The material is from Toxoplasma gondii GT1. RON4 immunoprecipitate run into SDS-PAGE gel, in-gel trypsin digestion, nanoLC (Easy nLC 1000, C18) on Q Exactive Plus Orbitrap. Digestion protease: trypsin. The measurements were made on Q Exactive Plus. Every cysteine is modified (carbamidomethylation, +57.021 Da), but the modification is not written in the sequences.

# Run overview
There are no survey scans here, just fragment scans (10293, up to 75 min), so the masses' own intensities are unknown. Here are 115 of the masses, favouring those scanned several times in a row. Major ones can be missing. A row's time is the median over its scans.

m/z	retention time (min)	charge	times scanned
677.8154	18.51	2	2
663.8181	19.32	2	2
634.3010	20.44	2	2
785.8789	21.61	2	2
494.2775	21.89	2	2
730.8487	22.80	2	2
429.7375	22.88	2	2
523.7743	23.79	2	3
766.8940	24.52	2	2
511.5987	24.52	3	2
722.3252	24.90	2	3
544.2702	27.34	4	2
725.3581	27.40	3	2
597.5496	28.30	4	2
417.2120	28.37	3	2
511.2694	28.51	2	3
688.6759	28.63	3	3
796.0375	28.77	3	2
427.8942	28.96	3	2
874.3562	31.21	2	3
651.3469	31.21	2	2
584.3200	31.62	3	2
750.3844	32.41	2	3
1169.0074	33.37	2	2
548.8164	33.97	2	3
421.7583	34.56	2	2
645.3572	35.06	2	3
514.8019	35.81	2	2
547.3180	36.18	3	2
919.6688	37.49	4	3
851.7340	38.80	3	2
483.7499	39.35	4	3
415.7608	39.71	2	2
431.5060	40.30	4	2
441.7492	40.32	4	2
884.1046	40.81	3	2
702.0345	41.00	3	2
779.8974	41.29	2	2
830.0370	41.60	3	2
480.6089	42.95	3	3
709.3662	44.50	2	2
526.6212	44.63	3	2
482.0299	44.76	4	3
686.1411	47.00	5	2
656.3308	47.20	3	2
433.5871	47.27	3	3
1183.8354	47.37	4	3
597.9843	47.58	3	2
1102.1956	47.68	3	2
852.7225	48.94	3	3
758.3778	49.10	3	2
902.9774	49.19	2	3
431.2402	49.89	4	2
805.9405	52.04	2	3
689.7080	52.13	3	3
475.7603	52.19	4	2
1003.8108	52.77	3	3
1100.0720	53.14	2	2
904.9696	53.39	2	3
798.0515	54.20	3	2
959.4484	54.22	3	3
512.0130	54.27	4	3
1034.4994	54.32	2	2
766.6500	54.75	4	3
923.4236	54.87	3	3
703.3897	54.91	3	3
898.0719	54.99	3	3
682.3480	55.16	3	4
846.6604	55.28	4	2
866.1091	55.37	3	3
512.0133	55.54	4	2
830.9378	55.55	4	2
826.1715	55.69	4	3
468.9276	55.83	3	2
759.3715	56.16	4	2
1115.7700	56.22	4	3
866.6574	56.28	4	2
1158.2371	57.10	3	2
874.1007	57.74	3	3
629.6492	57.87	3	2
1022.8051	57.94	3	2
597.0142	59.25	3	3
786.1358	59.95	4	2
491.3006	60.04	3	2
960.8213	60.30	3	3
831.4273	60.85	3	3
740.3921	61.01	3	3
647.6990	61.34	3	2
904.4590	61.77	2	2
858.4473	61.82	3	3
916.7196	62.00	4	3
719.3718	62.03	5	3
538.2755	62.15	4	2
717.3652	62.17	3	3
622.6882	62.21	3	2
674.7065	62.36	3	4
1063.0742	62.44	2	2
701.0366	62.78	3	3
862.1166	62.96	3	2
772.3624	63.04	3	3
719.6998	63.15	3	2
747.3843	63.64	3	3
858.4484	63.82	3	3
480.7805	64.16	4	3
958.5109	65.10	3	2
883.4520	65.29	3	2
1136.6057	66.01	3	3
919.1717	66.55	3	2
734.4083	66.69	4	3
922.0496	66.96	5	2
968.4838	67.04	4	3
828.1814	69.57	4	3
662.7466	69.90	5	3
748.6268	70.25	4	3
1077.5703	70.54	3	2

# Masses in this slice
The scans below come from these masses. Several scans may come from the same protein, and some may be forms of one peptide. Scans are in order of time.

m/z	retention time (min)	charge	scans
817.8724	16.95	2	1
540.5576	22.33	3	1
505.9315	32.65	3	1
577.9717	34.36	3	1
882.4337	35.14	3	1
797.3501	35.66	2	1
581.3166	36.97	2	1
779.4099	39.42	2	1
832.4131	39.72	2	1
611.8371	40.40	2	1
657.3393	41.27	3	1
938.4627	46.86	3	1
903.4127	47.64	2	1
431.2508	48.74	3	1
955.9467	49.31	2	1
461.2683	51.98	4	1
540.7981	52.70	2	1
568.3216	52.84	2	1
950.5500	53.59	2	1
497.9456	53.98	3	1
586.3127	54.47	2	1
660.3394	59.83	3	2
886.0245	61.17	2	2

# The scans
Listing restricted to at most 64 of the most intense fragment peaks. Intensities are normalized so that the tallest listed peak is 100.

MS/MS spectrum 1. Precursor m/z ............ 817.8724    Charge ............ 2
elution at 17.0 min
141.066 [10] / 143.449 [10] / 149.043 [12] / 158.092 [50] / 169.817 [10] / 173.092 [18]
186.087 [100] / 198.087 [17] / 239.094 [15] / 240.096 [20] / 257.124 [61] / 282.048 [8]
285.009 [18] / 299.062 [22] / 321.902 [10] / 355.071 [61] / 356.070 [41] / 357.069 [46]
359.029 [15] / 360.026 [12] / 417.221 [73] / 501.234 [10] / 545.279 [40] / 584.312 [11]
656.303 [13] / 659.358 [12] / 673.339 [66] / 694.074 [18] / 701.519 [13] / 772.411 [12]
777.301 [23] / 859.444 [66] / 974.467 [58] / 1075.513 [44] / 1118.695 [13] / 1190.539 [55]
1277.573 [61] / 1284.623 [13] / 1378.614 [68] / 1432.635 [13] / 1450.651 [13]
Leading candidate: NAATSDTDSVQQGNAR
Estimated probability: 99%
Peak annotations: b2 = 186.087 | y4 = 417.221 | y13 = 1378.614 | y6 = 673.339 | y8 = 859.444 | b3 = 257.124 | y12 = 1277.573 | y9 = 974.467 | y11 = 1190.539 | a2 = 158.092 | y10 = 1075.513 | y5 = 545.279 | b3-NH3 = 240.096 | int(AT) = 173.092 | y14-NH3 = 1432.635 | y7 = 772.411

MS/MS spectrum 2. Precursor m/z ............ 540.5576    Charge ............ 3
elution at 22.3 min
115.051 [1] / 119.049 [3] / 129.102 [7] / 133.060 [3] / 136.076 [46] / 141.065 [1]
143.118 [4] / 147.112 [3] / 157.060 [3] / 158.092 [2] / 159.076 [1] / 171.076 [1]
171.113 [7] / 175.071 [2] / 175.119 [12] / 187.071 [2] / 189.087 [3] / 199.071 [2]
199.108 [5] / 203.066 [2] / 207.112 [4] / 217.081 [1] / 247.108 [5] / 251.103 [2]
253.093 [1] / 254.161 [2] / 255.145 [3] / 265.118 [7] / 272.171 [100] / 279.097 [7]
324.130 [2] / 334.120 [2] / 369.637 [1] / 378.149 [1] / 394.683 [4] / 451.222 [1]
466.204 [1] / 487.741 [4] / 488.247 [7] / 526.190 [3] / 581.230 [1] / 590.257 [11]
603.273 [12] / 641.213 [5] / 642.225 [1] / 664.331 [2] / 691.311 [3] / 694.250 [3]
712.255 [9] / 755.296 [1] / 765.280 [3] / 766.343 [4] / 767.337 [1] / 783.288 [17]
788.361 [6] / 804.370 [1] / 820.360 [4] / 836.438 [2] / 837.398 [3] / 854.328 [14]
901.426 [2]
Leading candidate: SDDAHDAAAYDTDPR
Estimated probability: 99%
Peak annotations: y2 = 272.171 | imm(Y) = 136.076 | b8 = 783.288 | b9 = 854.328 | y5 = 603.273 | y1 = 175.119 | b7 = 712.255 | y4 = 488.247 | int(YD) = 279.097 | b6 = 641.213 | y6 = 766.343 | y2-NH3 = 255.145 | b8-H2O = 765.280 | b5 = 526.190 | int(DT-CO) = 189.087 | b7-H2O = 694.250 | int(DT-H2O) = 199.071 | int(DAH) = 324.130 | int(YD-CO) = 251.103 | y2-H2O = 254.161 | y1-NH3 = 158.092 | b2 = 203.066 | int(DA) = 187.071 | a2 = 175.071 | int(HD) = 253.093 | int(DT) = 217.081 | a8 = 755.296 | int(DA-CO) = 159.076

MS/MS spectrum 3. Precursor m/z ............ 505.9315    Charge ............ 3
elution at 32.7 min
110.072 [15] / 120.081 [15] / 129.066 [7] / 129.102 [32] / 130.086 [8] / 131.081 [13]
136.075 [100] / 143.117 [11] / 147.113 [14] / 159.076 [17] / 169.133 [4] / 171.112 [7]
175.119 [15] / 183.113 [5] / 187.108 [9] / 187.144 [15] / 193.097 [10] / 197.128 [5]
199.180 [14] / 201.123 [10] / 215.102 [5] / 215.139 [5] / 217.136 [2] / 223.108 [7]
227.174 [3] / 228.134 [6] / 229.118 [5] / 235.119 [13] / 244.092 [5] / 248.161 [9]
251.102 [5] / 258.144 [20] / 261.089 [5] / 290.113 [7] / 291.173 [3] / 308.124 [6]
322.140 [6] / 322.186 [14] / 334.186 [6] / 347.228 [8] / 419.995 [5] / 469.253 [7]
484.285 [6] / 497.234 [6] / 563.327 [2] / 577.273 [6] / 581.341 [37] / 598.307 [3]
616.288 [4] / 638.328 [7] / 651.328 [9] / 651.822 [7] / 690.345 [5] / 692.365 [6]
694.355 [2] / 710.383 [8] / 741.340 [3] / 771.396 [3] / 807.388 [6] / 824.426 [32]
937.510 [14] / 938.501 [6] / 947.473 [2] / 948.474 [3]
Leading candidate: TGYSGLINEPHVTK
Estimated probability: 99%
Peak annotations: imm(Y) = 136.075 | y5 = 581.341 | y1-H2O = 129.102 | y7 = 824.426 | int(SGL) = 258.144 | b2 = 159.076 | imm(H) = 110.072 | int(LI-CO) = 199.180 | y8 = 937.510 | y1 = 147.113 | a2 = 131.081 | int(PH) = 235.119 | int(GL-CO) = 143.117 | int(VT) = 201.123 | y2 = 248.161 | y1-NH3 = 130.086 | y6 = 710.383 | y3 = 347.228 | int(GL) = 171.112 | int(YS-CO) = 223.108 | int(GYS-H2O) = 290.113 | b3 = 322.140 | int(PHV) = 334.186 | y4 = 484.285 | b7 = 692.365 | int(GYS) = 308.124 | int(IN) = 228.134 | int(VT-H2O) = 183.113 | int(YS) = 251.102 | int(NE) = 244.092 | int(LI) = 227.174 | y5²⁺ = 291.173 | y5-H2O = 563.327

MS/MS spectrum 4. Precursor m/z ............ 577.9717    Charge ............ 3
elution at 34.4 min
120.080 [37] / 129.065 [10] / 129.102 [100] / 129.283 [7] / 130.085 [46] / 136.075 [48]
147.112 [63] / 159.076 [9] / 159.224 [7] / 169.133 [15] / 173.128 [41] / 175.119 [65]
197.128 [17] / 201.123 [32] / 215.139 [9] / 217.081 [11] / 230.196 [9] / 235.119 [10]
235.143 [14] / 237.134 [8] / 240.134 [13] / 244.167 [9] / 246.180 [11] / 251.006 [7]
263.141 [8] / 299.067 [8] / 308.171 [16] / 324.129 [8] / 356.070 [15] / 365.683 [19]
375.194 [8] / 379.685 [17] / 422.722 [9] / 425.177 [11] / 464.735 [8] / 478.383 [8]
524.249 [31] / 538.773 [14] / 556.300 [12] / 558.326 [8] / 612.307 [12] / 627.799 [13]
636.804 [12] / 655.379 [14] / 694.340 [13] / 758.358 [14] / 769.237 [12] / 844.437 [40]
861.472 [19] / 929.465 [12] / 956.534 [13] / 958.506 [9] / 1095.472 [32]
Leading candidate: TDAHVPHLGAGDTITVK
Estimated probability: 99%
Peak annotations: y1-H2O = 129.102 | y1 = 147.112 | y1-NH3 = 130.085 | y9-NH3 = 844.437 | b5 = 524.249 | y9 = 861.472 | b7²⁺ = 379.685 | int(AHV) = 308.171 | b7 = 758.358 | b13-H2O²⁺ = 627.799 | y10-H2O = 956.534 | y11²⁺ = 556.300 | b13²⁺ = 636.804 | b2 = 217.081 | b4 = 425.177 | y2 = 246.180 | y9-NH3²⁺ = 422.722 | b9²⁺ = 464.735 | int(DAH) = 324.129

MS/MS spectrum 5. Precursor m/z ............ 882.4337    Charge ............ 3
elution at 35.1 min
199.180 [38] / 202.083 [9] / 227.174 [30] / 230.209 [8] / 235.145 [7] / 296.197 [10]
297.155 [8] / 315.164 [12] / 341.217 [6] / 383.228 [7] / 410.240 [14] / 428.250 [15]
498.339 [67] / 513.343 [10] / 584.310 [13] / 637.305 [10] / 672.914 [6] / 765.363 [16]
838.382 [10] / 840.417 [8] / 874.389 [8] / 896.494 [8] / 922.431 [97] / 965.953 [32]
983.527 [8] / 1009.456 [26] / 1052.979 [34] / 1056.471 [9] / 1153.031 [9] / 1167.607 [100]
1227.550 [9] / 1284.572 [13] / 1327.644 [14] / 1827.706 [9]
Leading candidate: LLNSLSSSPASSSSCPSSSSSHPLLR
Estimated probability: 99%
Peak annotations: y11 = 1167.607 | y18²⁺ = 922.431 | y4 = 498.339 | a2 = 199.180 | y21²⁺ = 1052.979 | y19²⁺ = 965.953 | b2 = 227.174 | y20²⁺ = 1009.456 | b4 = 428.250 | y12 = 1327.644 | b4-H2O = 410.240 | y11²⁺ = 584.310 | int(LNS) = 315.164 | y16²⁺ = 838.382 | y23²⁺ = 1153.031 | int(NS) = 202.083 | y9 = 983.527 | y8 = 896.494 | int(LNS-H2O) = 297.155 | b3 = 341.217

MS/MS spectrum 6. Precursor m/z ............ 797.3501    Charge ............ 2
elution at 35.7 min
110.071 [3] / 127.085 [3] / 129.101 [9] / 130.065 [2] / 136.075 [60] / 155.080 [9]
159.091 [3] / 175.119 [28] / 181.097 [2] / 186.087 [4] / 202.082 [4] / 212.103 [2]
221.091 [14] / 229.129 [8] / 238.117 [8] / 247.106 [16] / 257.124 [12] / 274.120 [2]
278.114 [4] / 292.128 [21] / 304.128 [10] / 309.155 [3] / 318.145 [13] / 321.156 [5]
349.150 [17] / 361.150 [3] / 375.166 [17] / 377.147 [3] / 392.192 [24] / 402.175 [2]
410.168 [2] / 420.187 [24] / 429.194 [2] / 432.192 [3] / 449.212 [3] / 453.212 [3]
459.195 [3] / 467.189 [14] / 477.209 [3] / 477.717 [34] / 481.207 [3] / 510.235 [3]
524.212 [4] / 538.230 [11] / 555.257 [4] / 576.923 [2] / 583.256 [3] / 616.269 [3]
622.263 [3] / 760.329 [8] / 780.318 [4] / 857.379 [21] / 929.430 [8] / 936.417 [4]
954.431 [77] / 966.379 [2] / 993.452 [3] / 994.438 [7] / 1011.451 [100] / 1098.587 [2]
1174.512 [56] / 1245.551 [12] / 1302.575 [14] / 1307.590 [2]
Leading candidate: GAYGAYGPPGSYYDR
Estimated probability: 99%
Peak annotations: y9 = 1011.451 | y8 = 954.431 | imm(Y) = 136.075 | y10 = 1174.512 | y8²⁺ = 477.717 | y1 = 175.119 | a5 = 392.192 | b5 = 420.187 | y7 = 857.379 | b3 = 292.128 | b4 = 349.150 | y12 = 1302.575 | int(YG) = 221.091 | int(YGP) = 318.145 | y11 = 1245.551 | int(GP) = 155.080 | y6 = 760.329 | a4 = 321.156 | y8-H2O = 936.417 | a6 = 555.257 | y9-H2O = 993.452 | y3 = 453.212 | int(GP-CO) = 127.085 | int(GPPG) = 309.155 | b7-H2O = 622.263 | b6 = 583.256 | y4 = 616.269 | b5-H2O = 402.175 | y7²⁺ = 429.194 | b3-H2O = 274.120

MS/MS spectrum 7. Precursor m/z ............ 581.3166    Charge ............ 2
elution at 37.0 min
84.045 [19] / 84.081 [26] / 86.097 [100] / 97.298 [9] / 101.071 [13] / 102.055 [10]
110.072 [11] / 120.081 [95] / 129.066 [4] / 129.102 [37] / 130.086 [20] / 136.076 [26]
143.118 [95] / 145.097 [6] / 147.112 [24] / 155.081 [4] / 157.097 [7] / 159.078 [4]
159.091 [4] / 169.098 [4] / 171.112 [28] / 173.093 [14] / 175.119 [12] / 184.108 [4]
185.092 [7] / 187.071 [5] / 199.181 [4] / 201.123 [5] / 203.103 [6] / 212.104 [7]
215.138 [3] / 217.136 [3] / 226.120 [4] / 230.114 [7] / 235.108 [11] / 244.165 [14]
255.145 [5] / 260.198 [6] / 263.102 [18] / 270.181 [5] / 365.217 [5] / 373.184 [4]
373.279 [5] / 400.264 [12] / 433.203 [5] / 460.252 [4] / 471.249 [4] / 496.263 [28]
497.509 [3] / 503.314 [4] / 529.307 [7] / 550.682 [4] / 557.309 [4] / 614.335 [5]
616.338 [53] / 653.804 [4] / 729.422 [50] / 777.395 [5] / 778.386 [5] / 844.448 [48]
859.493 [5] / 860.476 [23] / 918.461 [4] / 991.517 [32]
Leading candidate: GIFDLSERPK
Estimated probability: 99%
Peak annotations: imm(L/I) = 86.097 | imm(F) = 120.081 | a2 = 143.118 | y5 = 616.338 | y6 = 729.422 | y7 = 844.448 | y1-H2O = 129.102 | y8 = 991.517 | b2 = 171.112 | y8²⁺ = 496.263 | imm(K-NH3) = 84.081 | y1 = 147.112 | y1-NH3 = 130.086 | imm(E-H2O) = 84.045 | int(FD) = 263.102 | y2 = 244.165 | y3 = 400.264 | int(FD-CO) = 235.108 | imm(E) = 102.055 | y4 = 529.307 | b4 = 433.203 | int(LS) = 201.123 | y6²⁺ = 365.217 | int(SER) = 373.184 | b8 = 918.461

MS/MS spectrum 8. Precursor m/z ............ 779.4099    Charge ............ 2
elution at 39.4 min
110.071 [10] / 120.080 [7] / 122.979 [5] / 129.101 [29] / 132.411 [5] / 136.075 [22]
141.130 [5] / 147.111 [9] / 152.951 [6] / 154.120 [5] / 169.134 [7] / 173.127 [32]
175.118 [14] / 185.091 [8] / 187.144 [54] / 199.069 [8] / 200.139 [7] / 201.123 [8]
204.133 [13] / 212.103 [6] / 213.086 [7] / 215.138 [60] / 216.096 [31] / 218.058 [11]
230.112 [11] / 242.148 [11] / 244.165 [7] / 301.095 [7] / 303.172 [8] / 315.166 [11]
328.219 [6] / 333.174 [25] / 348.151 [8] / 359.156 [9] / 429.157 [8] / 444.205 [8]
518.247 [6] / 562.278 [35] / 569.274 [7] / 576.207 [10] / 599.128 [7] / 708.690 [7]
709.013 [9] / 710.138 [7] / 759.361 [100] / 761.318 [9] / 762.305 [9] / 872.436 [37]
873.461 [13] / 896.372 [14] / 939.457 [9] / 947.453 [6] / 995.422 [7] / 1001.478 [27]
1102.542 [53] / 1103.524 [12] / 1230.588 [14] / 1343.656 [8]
Leading candidate: TLLQTELPTEEAGR
Estimated probability: 99%
Peak annotations: y7 = 759.361 | b2 = 215.138 | a2 = 187.144 | y10 = 1102.542 | y8 = 872.436 | y9 = 1001.478 | y1 = 175.118 | y11 = 1230.588 | int(QT) = 230.112 | int(LQ) = 242.148 | y3 = 303.172 | y12 = 1343.656 | int(QT-H2O) = 212.103 | b3 = 328.219

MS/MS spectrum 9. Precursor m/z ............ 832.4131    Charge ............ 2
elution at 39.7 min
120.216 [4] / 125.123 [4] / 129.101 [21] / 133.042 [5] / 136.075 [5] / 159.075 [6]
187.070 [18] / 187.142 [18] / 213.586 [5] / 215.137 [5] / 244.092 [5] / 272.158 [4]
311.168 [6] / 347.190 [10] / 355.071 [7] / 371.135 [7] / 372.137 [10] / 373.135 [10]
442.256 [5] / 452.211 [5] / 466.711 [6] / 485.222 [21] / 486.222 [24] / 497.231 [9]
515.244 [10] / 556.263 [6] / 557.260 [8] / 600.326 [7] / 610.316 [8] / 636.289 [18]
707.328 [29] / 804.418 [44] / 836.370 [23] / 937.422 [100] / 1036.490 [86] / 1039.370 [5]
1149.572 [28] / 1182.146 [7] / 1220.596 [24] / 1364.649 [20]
Leading candidate: GELGSALVTEATSSEGR
Estimated probability: 99%
Peak annotations: y9 = 937.422 | y10 = 1036.490 | y7 = 707.328 | y11 = 1149.572 | y12 = 1220.596 | y8 = 836.370 | y14 = 1364.649 | b2 = 187.070 | y6 = 636.289 | b6 = 515.244 | b6-H2O = 497.231 | b7-H2O = 610.316 | a2 = 159.075 | a3 = 272.158

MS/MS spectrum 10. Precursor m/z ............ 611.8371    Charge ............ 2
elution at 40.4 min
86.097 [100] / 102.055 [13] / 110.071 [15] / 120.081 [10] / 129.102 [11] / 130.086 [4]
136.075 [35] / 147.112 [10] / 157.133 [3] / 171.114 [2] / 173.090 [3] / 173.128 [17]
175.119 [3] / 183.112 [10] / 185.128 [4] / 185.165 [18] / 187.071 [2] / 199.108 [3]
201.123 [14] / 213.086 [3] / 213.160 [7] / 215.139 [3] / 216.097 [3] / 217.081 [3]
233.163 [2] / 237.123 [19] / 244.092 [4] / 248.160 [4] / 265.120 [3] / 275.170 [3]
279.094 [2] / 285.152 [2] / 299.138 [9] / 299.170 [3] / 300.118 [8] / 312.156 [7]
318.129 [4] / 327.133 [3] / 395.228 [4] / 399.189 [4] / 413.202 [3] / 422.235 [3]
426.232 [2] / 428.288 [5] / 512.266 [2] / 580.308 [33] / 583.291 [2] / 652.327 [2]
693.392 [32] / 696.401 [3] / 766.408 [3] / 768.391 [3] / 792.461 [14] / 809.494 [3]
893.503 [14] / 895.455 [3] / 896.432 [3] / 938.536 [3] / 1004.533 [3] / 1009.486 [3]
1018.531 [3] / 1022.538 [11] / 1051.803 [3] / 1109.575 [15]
Leading candidate: ISETVLGQFTK
Estimated probability: 99%
Peak annotations: imm(L/I) = 86.097 | y5 = 580.308 | y6 = 693.392 | int(VL-CO) = 185.165 | a2 = 173.128 | y10 = 1109.575 | y7 = 792.461 | b2 = 201.123 | y8 = 893.503 | imm(E) = 102.055 | y9 = 1022.538 | y1-H2O = 129.102 | imm(F) = 120.081 | y1 = 147.112 | b2-H2O = 183.112 | int(SET-H2O) = 300.118 | int(VL) = 213.160 | b3-H2O = 312.156 | y2 = 248.160 | y1-NH3 = 130.086 | int(SET) = 318.129 | y3 = 395.228 | y9-H2O = 1004.533 | b4-H2O = 413.202 | int(LGQ) = 299.170 | int(SE) = 217.081 | int(LG) = 171.114 | b5-H2O = 512.266

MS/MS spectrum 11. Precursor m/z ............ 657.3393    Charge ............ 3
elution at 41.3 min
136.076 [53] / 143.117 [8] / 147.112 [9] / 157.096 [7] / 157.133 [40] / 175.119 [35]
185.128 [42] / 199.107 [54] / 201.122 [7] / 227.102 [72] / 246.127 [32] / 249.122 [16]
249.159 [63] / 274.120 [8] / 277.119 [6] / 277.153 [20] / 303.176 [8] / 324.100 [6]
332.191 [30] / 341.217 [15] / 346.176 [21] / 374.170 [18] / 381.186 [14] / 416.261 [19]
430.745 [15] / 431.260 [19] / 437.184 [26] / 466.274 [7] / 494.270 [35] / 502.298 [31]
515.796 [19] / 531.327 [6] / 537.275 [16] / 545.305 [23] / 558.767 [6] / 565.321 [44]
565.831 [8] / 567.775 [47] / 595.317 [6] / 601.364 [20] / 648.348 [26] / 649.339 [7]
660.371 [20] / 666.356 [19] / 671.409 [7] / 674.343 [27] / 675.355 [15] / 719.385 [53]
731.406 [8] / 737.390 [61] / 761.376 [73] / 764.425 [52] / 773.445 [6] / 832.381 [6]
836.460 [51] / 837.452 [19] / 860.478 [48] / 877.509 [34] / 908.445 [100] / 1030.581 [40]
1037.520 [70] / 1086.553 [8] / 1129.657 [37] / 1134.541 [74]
Leading candidate: AATHLATAVPEFSEELQR
Estimated probability: 99%
Peak annotations: y7 = 908.445 | y9 = 1134.541 | y6 = 761.376 | b8 = 737.390 | b8-H2O = 719.385 | b9 = 836.460 | y9²⁺ = 567.775 | b5 = 494.270 | y1 = 175.119 | y5 = 674.343 | b7-H2O = 648.348 | y4 = 545.305 | b7 = 666.356 | y3 = 416.261 | int(PEF) = 374.170 | b4 = 381.186 | y2 = 303.176 | a5 = 466.274 | y9-H2O²⁺ = 558.767

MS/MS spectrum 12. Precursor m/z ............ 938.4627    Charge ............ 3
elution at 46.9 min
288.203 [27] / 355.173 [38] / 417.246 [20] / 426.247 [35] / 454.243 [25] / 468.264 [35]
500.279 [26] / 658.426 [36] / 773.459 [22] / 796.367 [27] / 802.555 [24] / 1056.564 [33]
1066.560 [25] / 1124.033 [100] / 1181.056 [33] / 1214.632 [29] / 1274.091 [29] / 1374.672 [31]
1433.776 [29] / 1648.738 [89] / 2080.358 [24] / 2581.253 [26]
Leading candidate: VPAWLNGGVTAVGGCCGTGPEDLKEIR
Estimated probability: 99%
Peak annotations: y22²⁺ = 1124.033 | y15 = 1648.738 | y5 = 658.426 | int(PAWL) = 468.264 | a4 = 426.247 | y9 = 1056.564 | y12 = 1374.672 | y11 = 1214.632 | y2 = 288.203 | y14²⁺ = 796.367 | y8²⁺ = 500.279 | b11 = 1066.560 | b4 = 454.243 | y6 = 773.459 | y3 = 417.246

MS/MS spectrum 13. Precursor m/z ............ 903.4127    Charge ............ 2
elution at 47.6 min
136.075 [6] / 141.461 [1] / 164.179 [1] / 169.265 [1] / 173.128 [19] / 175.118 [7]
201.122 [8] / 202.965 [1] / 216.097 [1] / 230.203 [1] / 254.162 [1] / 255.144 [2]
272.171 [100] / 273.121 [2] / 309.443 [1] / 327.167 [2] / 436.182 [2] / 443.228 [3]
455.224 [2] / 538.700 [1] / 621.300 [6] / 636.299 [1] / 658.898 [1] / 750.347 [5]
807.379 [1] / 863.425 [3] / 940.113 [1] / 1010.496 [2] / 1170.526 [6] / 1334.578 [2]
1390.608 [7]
Leading candidate: TVSGAGYCFLEYADPR
Estimated probability: 99%
Peak annotations: y2 = 272.171 | a2 = 173.128 | b2 = 201.122 | y11 = 1390.608 | y1 = 175.118 | y5 = 621.300 | y9 = 1170.526 | imm(Y) = 136.075 | y6 = 750.347 | y7 = 863.425 | y8 = 1010.496 | y2-NH3 = 255.144 | b6-H2O = 455.224 | int(SGAG) = 273.121 | b4-H2O = 327.167 | y2-H2O = 254.162 | int(SGA) = 216.097 | b7 = 636.299

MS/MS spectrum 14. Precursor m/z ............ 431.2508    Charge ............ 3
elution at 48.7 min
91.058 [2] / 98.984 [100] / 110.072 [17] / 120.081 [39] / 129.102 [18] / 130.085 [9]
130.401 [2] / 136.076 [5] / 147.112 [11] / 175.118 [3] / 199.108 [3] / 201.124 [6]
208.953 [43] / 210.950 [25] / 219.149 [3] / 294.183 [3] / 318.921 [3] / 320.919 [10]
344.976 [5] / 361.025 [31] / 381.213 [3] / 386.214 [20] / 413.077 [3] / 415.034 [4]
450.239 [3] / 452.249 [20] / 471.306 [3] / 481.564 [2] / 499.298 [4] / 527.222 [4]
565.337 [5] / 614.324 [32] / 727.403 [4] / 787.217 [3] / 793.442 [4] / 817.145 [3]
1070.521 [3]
Leading candidate: RASAIDLLASFK
Estimated probability: 99%
Peak annotations: imm(F) = 120.081 | b6 = 614.324 | y4 = 452.249 | b4 = 386.214 | y1-H2O = 129.102 | y1 = 147.112 | y1-NH3 = 130.085 | y5 = 565.337 | y7 = 793.442 | b7 = 727.403 | b5 = 499.298 | y2 = 294.183 | a5 = 471.306 | y3 = 381.213

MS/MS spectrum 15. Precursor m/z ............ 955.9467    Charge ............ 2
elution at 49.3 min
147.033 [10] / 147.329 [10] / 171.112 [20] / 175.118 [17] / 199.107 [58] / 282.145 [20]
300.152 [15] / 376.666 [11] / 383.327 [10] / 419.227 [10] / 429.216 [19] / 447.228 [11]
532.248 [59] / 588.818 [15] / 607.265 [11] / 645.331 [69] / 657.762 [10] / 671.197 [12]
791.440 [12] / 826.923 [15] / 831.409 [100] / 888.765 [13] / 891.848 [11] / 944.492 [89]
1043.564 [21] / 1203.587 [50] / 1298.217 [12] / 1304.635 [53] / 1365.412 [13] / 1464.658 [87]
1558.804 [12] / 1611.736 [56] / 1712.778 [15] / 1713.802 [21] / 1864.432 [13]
Leading candidate: TPTFCTCVLWINNER
Estimated probability: 99%
Peak annotations: y6 = 831.409 | y7 = 944.492 | y11 = 1464.658 | y5 = 645.331 | y4 = 532.248 | b2 = 199.107 | y12 = 1611.736 | y10 = 1304.635 | y9 = 1203.587 | y8 = 1043.564 | a2 = 171.112 | b3-H2O = 282.145 | b4-H2O = 429.216 | y1 = 175.118 | b3 = 300.152 | y13 = 1712.778 | b4 = 447.228 | a4 = 419.227

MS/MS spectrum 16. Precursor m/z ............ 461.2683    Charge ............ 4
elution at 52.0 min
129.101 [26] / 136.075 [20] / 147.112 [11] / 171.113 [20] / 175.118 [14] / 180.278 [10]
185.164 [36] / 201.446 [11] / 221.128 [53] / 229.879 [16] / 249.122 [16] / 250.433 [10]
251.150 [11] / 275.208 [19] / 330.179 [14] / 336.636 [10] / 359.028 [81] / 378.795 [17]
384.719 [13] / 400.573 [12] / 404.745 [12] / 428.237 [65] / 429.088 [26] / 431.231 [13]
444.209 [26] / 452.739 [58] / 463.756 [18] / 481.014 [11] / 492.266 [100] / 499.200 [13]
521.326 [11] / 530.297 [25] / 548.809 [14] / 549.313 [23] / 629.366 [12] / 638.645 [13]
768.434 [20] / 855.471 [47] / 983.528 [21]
Leading candidate: TFLSVVVLGASGDLAHKK
Estimated probability: 90%
Peak annotations: y10²⁺ = 492.266 | y8²⁺ = 428.237 | a2 = 221.128 | y8 = 855.471 | y1-H2O = 129.101 | b5-H2O = 530.297 | y10 = 983.528 | int(LG) = 171.113 | y7 = 768.434 | y2 = 275.208 | y9²⁺ = 463.756 | b2 = 249.122 | y11²⁺ = 548.809 | b4-H2O = 431.231 | y7²⁺ = 384.719 | b6-H2O = 629.366 | y1 = 147.112

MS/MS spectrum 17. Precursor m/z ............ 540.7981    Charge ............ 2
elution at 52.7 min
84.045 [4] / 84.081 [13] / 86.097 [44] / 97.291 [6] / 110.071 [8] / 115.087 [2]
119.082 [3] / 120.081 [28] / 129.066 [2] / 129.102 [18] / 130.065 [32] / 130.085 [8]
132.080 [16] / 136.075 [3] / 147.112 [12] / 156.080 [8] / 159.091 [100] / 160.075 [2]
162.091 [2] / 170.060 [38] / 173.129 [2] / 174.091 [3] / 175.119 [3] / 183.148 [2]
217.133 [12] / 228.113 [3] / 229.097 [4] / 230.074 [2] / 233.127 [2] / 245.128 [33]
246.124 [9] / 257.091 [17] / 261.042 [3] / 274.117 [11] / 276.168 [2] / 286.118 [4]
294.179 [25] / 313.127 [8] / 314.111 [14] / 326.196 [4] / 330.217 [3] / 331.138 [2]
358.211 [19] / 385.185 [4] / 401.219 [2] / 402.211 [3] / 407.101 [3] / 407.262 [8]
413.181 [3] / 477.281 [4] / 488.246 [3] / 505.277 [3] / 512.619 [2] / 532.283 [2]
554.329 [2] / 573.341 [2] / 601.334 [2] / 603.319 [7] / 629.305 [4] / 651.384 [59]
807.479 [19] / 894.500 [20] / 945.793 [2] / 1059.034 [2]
Leading candidate: WSGVPFIFK
Estimated probability: 99%
Peak annotations: imm(W) = 159.091 | y5 = 651.384 | imm(L/I) = 86.097 | int(PF) = 245.128 | imm(F) = 120.081 | y2 = 294.179 | y8 = 894.500 | y7 = 807.479 | int(PFI) = 358.211 | y1-H2O = 129.102 | imm(K-NH3) = 84.081 | int(PF-CO) = 217.133 | y1 = 147.112 | b2 = 274.117 | a2 = 246.124 | b3-H2O = 313.127 | y3 = 407.262 | y1-NH3 = 130.085 | y5²⁺ = 326.196 | int(PFIF) = 505.277 | y2-H2O = 276.168 | precursor-NH3²⁺ = 532.283 | int(GVPF) = 401.219 | y4 = 554.329 | b3 = 331.138

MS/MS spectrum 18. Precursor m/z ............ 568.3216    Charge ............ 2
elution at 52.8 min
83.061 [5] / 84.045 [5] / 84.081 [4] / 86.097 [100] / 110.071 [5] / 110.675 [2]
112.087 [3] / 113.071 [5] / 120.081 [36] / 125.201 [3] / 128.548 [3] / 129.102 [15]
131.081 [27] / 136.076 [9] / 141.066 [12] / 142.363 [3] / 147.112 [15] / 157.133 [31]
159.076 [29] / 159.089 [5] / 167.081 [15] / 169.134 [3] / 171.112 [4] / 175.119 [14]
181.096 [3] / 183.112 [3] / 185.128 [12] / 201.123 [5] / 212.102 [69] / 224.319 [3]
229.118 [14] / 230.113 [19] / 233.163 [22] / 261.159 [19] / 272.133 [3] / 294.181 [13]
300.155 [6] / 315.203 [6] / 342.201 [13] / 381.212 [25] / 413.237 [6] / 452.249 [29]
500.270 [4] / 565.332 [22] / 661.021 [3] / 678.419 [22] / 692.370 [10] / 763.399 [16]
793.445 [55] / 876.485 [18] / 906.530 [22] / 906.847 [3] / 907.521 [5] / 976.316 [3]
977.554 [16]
Relative to scan 14, the neutral mass is about 156.10 Da lighter. Shared peaks include scan 14's y1, y2, y3, y4, y5 and y7. Moved by the same mass: that scan's b4 to 230.113 (b3 here).
Leading candidate: ASAIDLLASFK
Estimated probability: 99%
Peak annotations: imm(L/I) = 86.097 | b3-H2O = 212.102 | y7 = 793.445 | imm(F) = 120.081 | int(AI-CO) = 157.133 | y4 = 452.249 | b2 = 159.076 | a2 = 131.081 | y3 = 381.212 | y6 = 678.419 | y5 = 565.332 | y8 = 906.530 | b3 = 230.113 | y9 = 977.554 | y1 = 147.112 | y1-H2O = 129.102 | int(ID) = 229.118 | int(IDL) = 342.201 | y2 = 294.181 | int(AI) = 185.128 | b2-H2O = 141.066 | int(AIDL) = 413.237 | int(AID) = 300.155 | int(ID-CO) = 201.123 | imm(K-NH3) = 84.081

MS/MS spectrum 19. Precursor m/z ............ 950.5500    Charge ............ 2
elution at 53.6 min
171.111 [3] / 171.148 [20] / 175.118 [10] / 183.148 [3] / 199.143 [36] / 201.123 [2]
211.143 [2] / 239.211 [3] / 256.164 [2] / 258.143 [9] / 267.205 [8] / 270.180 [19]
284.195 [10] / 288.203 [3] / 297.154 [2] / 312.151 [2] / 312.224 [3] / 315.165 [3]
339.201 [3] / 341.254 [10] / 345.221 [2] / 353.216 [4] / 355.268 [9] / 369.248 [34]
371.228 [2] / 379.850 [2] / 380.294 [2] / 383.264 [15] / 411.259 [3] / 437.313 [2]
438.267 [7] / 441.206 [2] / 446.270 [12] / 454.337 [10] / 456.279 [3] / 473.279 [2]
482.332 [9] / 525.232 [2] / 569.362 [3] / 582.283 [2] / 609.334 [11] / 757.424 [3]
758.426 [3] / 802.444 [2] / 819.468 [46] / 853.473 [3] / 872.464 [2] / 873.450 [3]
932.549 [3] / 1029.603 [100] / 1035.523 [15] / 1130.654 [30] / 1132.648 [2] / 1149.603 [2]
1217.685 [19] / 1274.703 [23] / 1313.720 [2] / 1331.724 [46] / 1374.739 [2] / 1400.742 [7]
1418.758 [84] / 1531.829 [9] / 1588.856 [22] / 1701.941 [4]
Leading candidate: VVIGLSGGSTPLPIYSALR
Estimated probability: 99%
Peak annotations: y9 = 1029.603 | y14 = 1418.758 | y7 = 819.468 | y13 = 1331.724 | b2 = 199.143 | b4 = 369.248 | y10 = 1130.654 | y12 = 1274.703 | y16 = 1588.856 | a2 = 171.148 | int(VIG) = 270.180 | y11 = 1217.685 | int(VIGL) = 383.264 | y4 = 446.270 | y5 = 609.334 | int(IGL) = 284.195 | y1 = 175.118 | a5 = 454.337 | a4 = 341.254 | y15 = 1531.829 | b5 = 482.332 | int(GLS) = 258.143 | y14-H2O = 1400.742 | y17 = 1701.941 | y8 = 932.549 | int(IG) = 171.111 | y15-H2O²⁺ = 757.424 | b10-H2O = 853.473 | int(PL-CO) = 183.148 | b3 = 312.224 | int(GLSG) = 315.165 | b6 = 569.362 | y2 = 288.203 | int(IGLS) = 371.228 | int(PL) = 211.143 | y13-H2O = 1313.720 | int(LS) = 201.123 | y7-NH3 = 802.444

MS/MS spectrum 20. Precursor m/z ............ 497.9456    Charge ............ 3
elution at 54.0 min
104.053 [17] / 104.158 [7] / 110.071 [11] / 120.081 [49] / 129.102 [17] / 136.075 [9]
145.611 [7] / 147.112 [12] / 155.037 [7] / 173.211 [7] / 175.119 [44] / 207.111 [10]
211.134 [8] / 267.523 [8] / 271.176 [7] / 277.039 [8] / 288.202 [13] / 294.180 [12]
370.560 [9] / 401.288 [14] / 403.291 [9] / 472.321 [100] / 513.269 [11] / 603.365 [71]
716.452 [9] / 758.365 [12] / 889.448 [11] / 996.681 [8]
Leading candidate: SSDKLSASLMALLR
Estimated probability: 90%
Peak annotations: y4 = 472.321 | y5 = 603.365 | y1 = 175.119 | imm(M) = 104.053 | y3 = 401.288 | y2 = 288.202 | b8-H2O = 758.365 | b9 = 889.448 | b5-H2O = 513.269 | y6 = 716.452 | y2-NH3 = 271.176

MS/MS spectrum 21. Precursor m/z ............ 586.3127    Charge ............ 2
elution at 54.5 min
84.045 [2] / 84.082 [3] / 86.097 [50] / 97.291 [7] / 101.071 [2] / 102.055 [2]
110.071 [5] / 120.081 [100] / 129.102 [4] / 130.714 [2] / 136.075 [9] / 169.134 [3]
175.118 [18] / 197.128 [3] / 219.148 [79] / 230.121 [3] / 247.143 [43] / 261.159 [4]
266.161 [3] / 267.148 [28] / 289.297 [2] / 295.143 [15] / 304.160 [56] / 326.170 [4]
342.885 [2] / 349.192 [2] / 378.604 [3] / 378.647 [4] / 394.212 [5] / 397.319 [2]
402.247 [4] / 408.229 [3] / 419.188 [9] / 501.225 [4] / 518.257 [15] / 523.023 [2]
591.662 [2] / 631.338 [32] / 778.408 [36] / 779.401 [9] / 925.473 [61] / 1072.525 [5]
Leading candidate: VFFFLVDER
Estimated probability: 99%
Peak annotations: imm(F) = 120.081 | a2 = 219.148 | y7 = 925.473 | y2 = 304.160 | imm(L/I) = 86.097 | b2 = 247.143 | y6 = 778.408 | y5 = 631.338 | int(FF-CO) = 267.148 | y1 = 175.118 | y4 = 518.257 | int(FF) = 295.143 | y3 = 419.188 | b3 = 394.212 | int(FL) = 261.159 | y4-NH3 = 501.225 | int(FFL) = 408.229 | imm(E) = 102.055 | imm(E-H2O) = 84.045

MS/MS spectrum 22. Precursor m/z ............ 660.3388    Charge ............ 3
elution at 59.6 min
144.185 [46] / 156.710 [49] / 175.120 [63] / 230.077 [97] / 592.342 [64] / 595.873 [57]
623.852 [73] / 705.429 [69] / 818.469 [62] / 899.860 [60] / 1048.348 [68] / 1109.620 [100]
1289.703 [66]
Leading candidate: NDDAFVAHGAYLLFNAIK
Estimated probability: 90%
Peak annotations: b2 = 230.077 | y11²⁺ = 623.852 | y6 = 705.429 | y5 = 592.342

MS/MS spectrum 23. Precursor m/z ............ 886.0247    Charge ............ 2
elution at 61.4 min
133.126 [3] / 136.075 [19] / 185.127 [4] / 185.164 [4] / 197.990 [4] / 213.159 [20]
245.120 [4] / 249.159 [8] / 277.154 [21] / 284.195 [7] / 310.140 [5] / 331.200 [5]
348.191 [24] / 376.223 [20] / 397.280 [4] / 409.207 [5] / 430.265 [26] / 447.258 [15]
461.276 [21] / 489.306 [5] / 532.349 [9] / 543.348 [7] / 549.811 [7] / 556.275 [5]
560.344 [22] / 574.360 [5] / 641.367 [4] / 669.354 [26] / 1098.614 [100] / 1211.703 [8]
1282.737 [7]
Leading candidate: VLYLALPPDVFLPSVK
Estimated probability: 90%
Peak annotations: y10 = 1098.614 | y4 = 430.265 | int(YLA) = 348.191 | b5 = 560.344 | int(LYLA) = 461.276 | int(LY) = 277.154 | b2 = 213.159 | b3 = 376.223 | imm(Y) = 136.075 | a5 = 532.349 | y11 = 1211.703 | int(LY-CO) = 249.159 | y5 = 543.348 | y10²⁺ = 549.811 | y12 = 1282.737 | int(PPD) = 310.140 | int(PPDVF) = 556.275 | int(PPDV) = 409.207 | b4 = 489.306 | a2 = 185.164 | int(LA) = 185.127

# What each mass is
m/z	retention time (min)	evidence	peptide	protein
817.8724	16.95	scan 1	NAATSDTDSVQQGNAR	Homocysteine s-methyltransferase domain-containing protein (S7UZC0)
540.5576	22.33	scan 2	SDDAHDAAAYDTDPR	RNA recognition motif-containing protein (S7WAA2)
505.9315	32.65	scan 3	TGYSGLINEPHVTK	Transmembrane protein (S7W9K2)
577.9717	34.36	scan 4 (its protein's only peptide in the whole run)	TDAHVPHLGAGDTITVK	Transmembrane protein (A0A125YX72) (rests on one peptide)
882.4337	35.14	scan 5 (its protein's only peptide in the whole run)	LLNSLSSSPASSSSCPSSSSSHPLLR	Tetratricopeptide repeat-containing protein (S7UQF4) (rests on one peptide)
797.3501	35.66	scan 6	GAYGAYGPPGSYYDR	RNA recognition motif-containing protein (S7WAA2)
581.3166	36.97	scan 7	GIFDLSERPK	Glucose-6-phosphate 1-dehydrogenase (S7UZN8)
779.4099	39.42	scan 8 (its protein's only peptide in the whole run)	TLLQTELPTEEAGR	Leucine rich repeat-containing protein (S7VZP2) (rests on one peptide)
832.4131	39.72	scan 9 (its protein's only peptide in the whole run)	GELGSALVTEATSSEGR	Uncharacterized protein (S7UUR3) (rests on one peptide)
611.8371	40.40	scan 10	ISETVLGQFTK	Glucose-6-phosphate 1-dehydrogenase (S7UZN8)
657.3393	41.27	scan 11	AATHLATAVPEFSEELQR	Glucose-6-phosphate 1-dehydrogenase (S7UZN8)
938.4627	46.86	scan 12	VPAWLNGGVTAVGGCCGTGPEDLKEIR	Homocysteine s-methyltransferase domain-containing protein (S7UZC0)
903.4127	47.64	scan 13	TVSGAGYCFLEYADPR	RNA recognition motif-containing protein (S7WAA2)
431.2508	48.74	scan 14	RASAIDLLASFK	Glucose-6-phosphate 1-dehydrogenase (S7UZN8)
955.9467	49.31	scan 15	TPTFCTCVLWINNER	Glucose-6-phosphate 1-dehydrogenase (S7UZN8)
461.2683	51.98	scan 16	TFLSVVVLGASGDLAHKK	Glucose-6-phosphate 1-dehydrogenase (S7UZN8)
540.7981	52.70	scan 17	WSGVPFIFK	Glucose-6-phosphate 1-dehydrogenase (S7UZN8)
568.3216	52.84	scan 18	ASAIDLLASFK	Glucose-6-phosphate 1-dehydrogenase (S7UZN8)
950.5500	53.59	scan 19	VVIGLSGGSTPLPIYSALR	Glucose-6-phosphate 1-dehydrogenase (S7UZN8)
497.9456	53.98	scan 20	SSDKLSASLMALLR	Glucose-6-phosphate 1-dehydrogenase (S7UZN8)
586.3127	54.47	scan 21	VFFFLVDER	Glucose-6-phosphate 1-dehydrogenase (S7UZN8)
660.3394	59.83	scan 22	NDDAFVAHGAYLLFNAIK	Glucose-6-phosphate 1-dehydrogenase (S7UZN8)
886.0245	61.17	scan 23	VLYLALPPDVFLPSVK	Glucose-6-phosphate 1-dehydrogenase (S7UZN8)

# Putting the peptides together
- Scans 1 and 12: 2 peptides of Homocysteine s-methyltransferase domain-containing protein (TGGT1_257750, S7UZC0). These scans cover residues 127-142 and 399-425 of its 434 residues.
- Scans 2, 6 and 13: 3 peptides of RNA recognition motif-containing protein (TGGT1_217540, S7WAA2). These scans cover residues 49-64, 208-222 and 309-323 of its 351 residues.
- Scans 7, 10, 11, 14, 15, 16, 17, 18, 19, 20, 21, 22 and 23: 13 peptides of Glucose-6-phosphate 1-dehydrogenase (TGGT1_278830, S7UZN8). These scans cover residues 62-71, 77-94, 105-123, 137-154, 168-176, 377-394, 445-456, 492-507, 534-547, 655-665 and 686-709 of its 878 residues.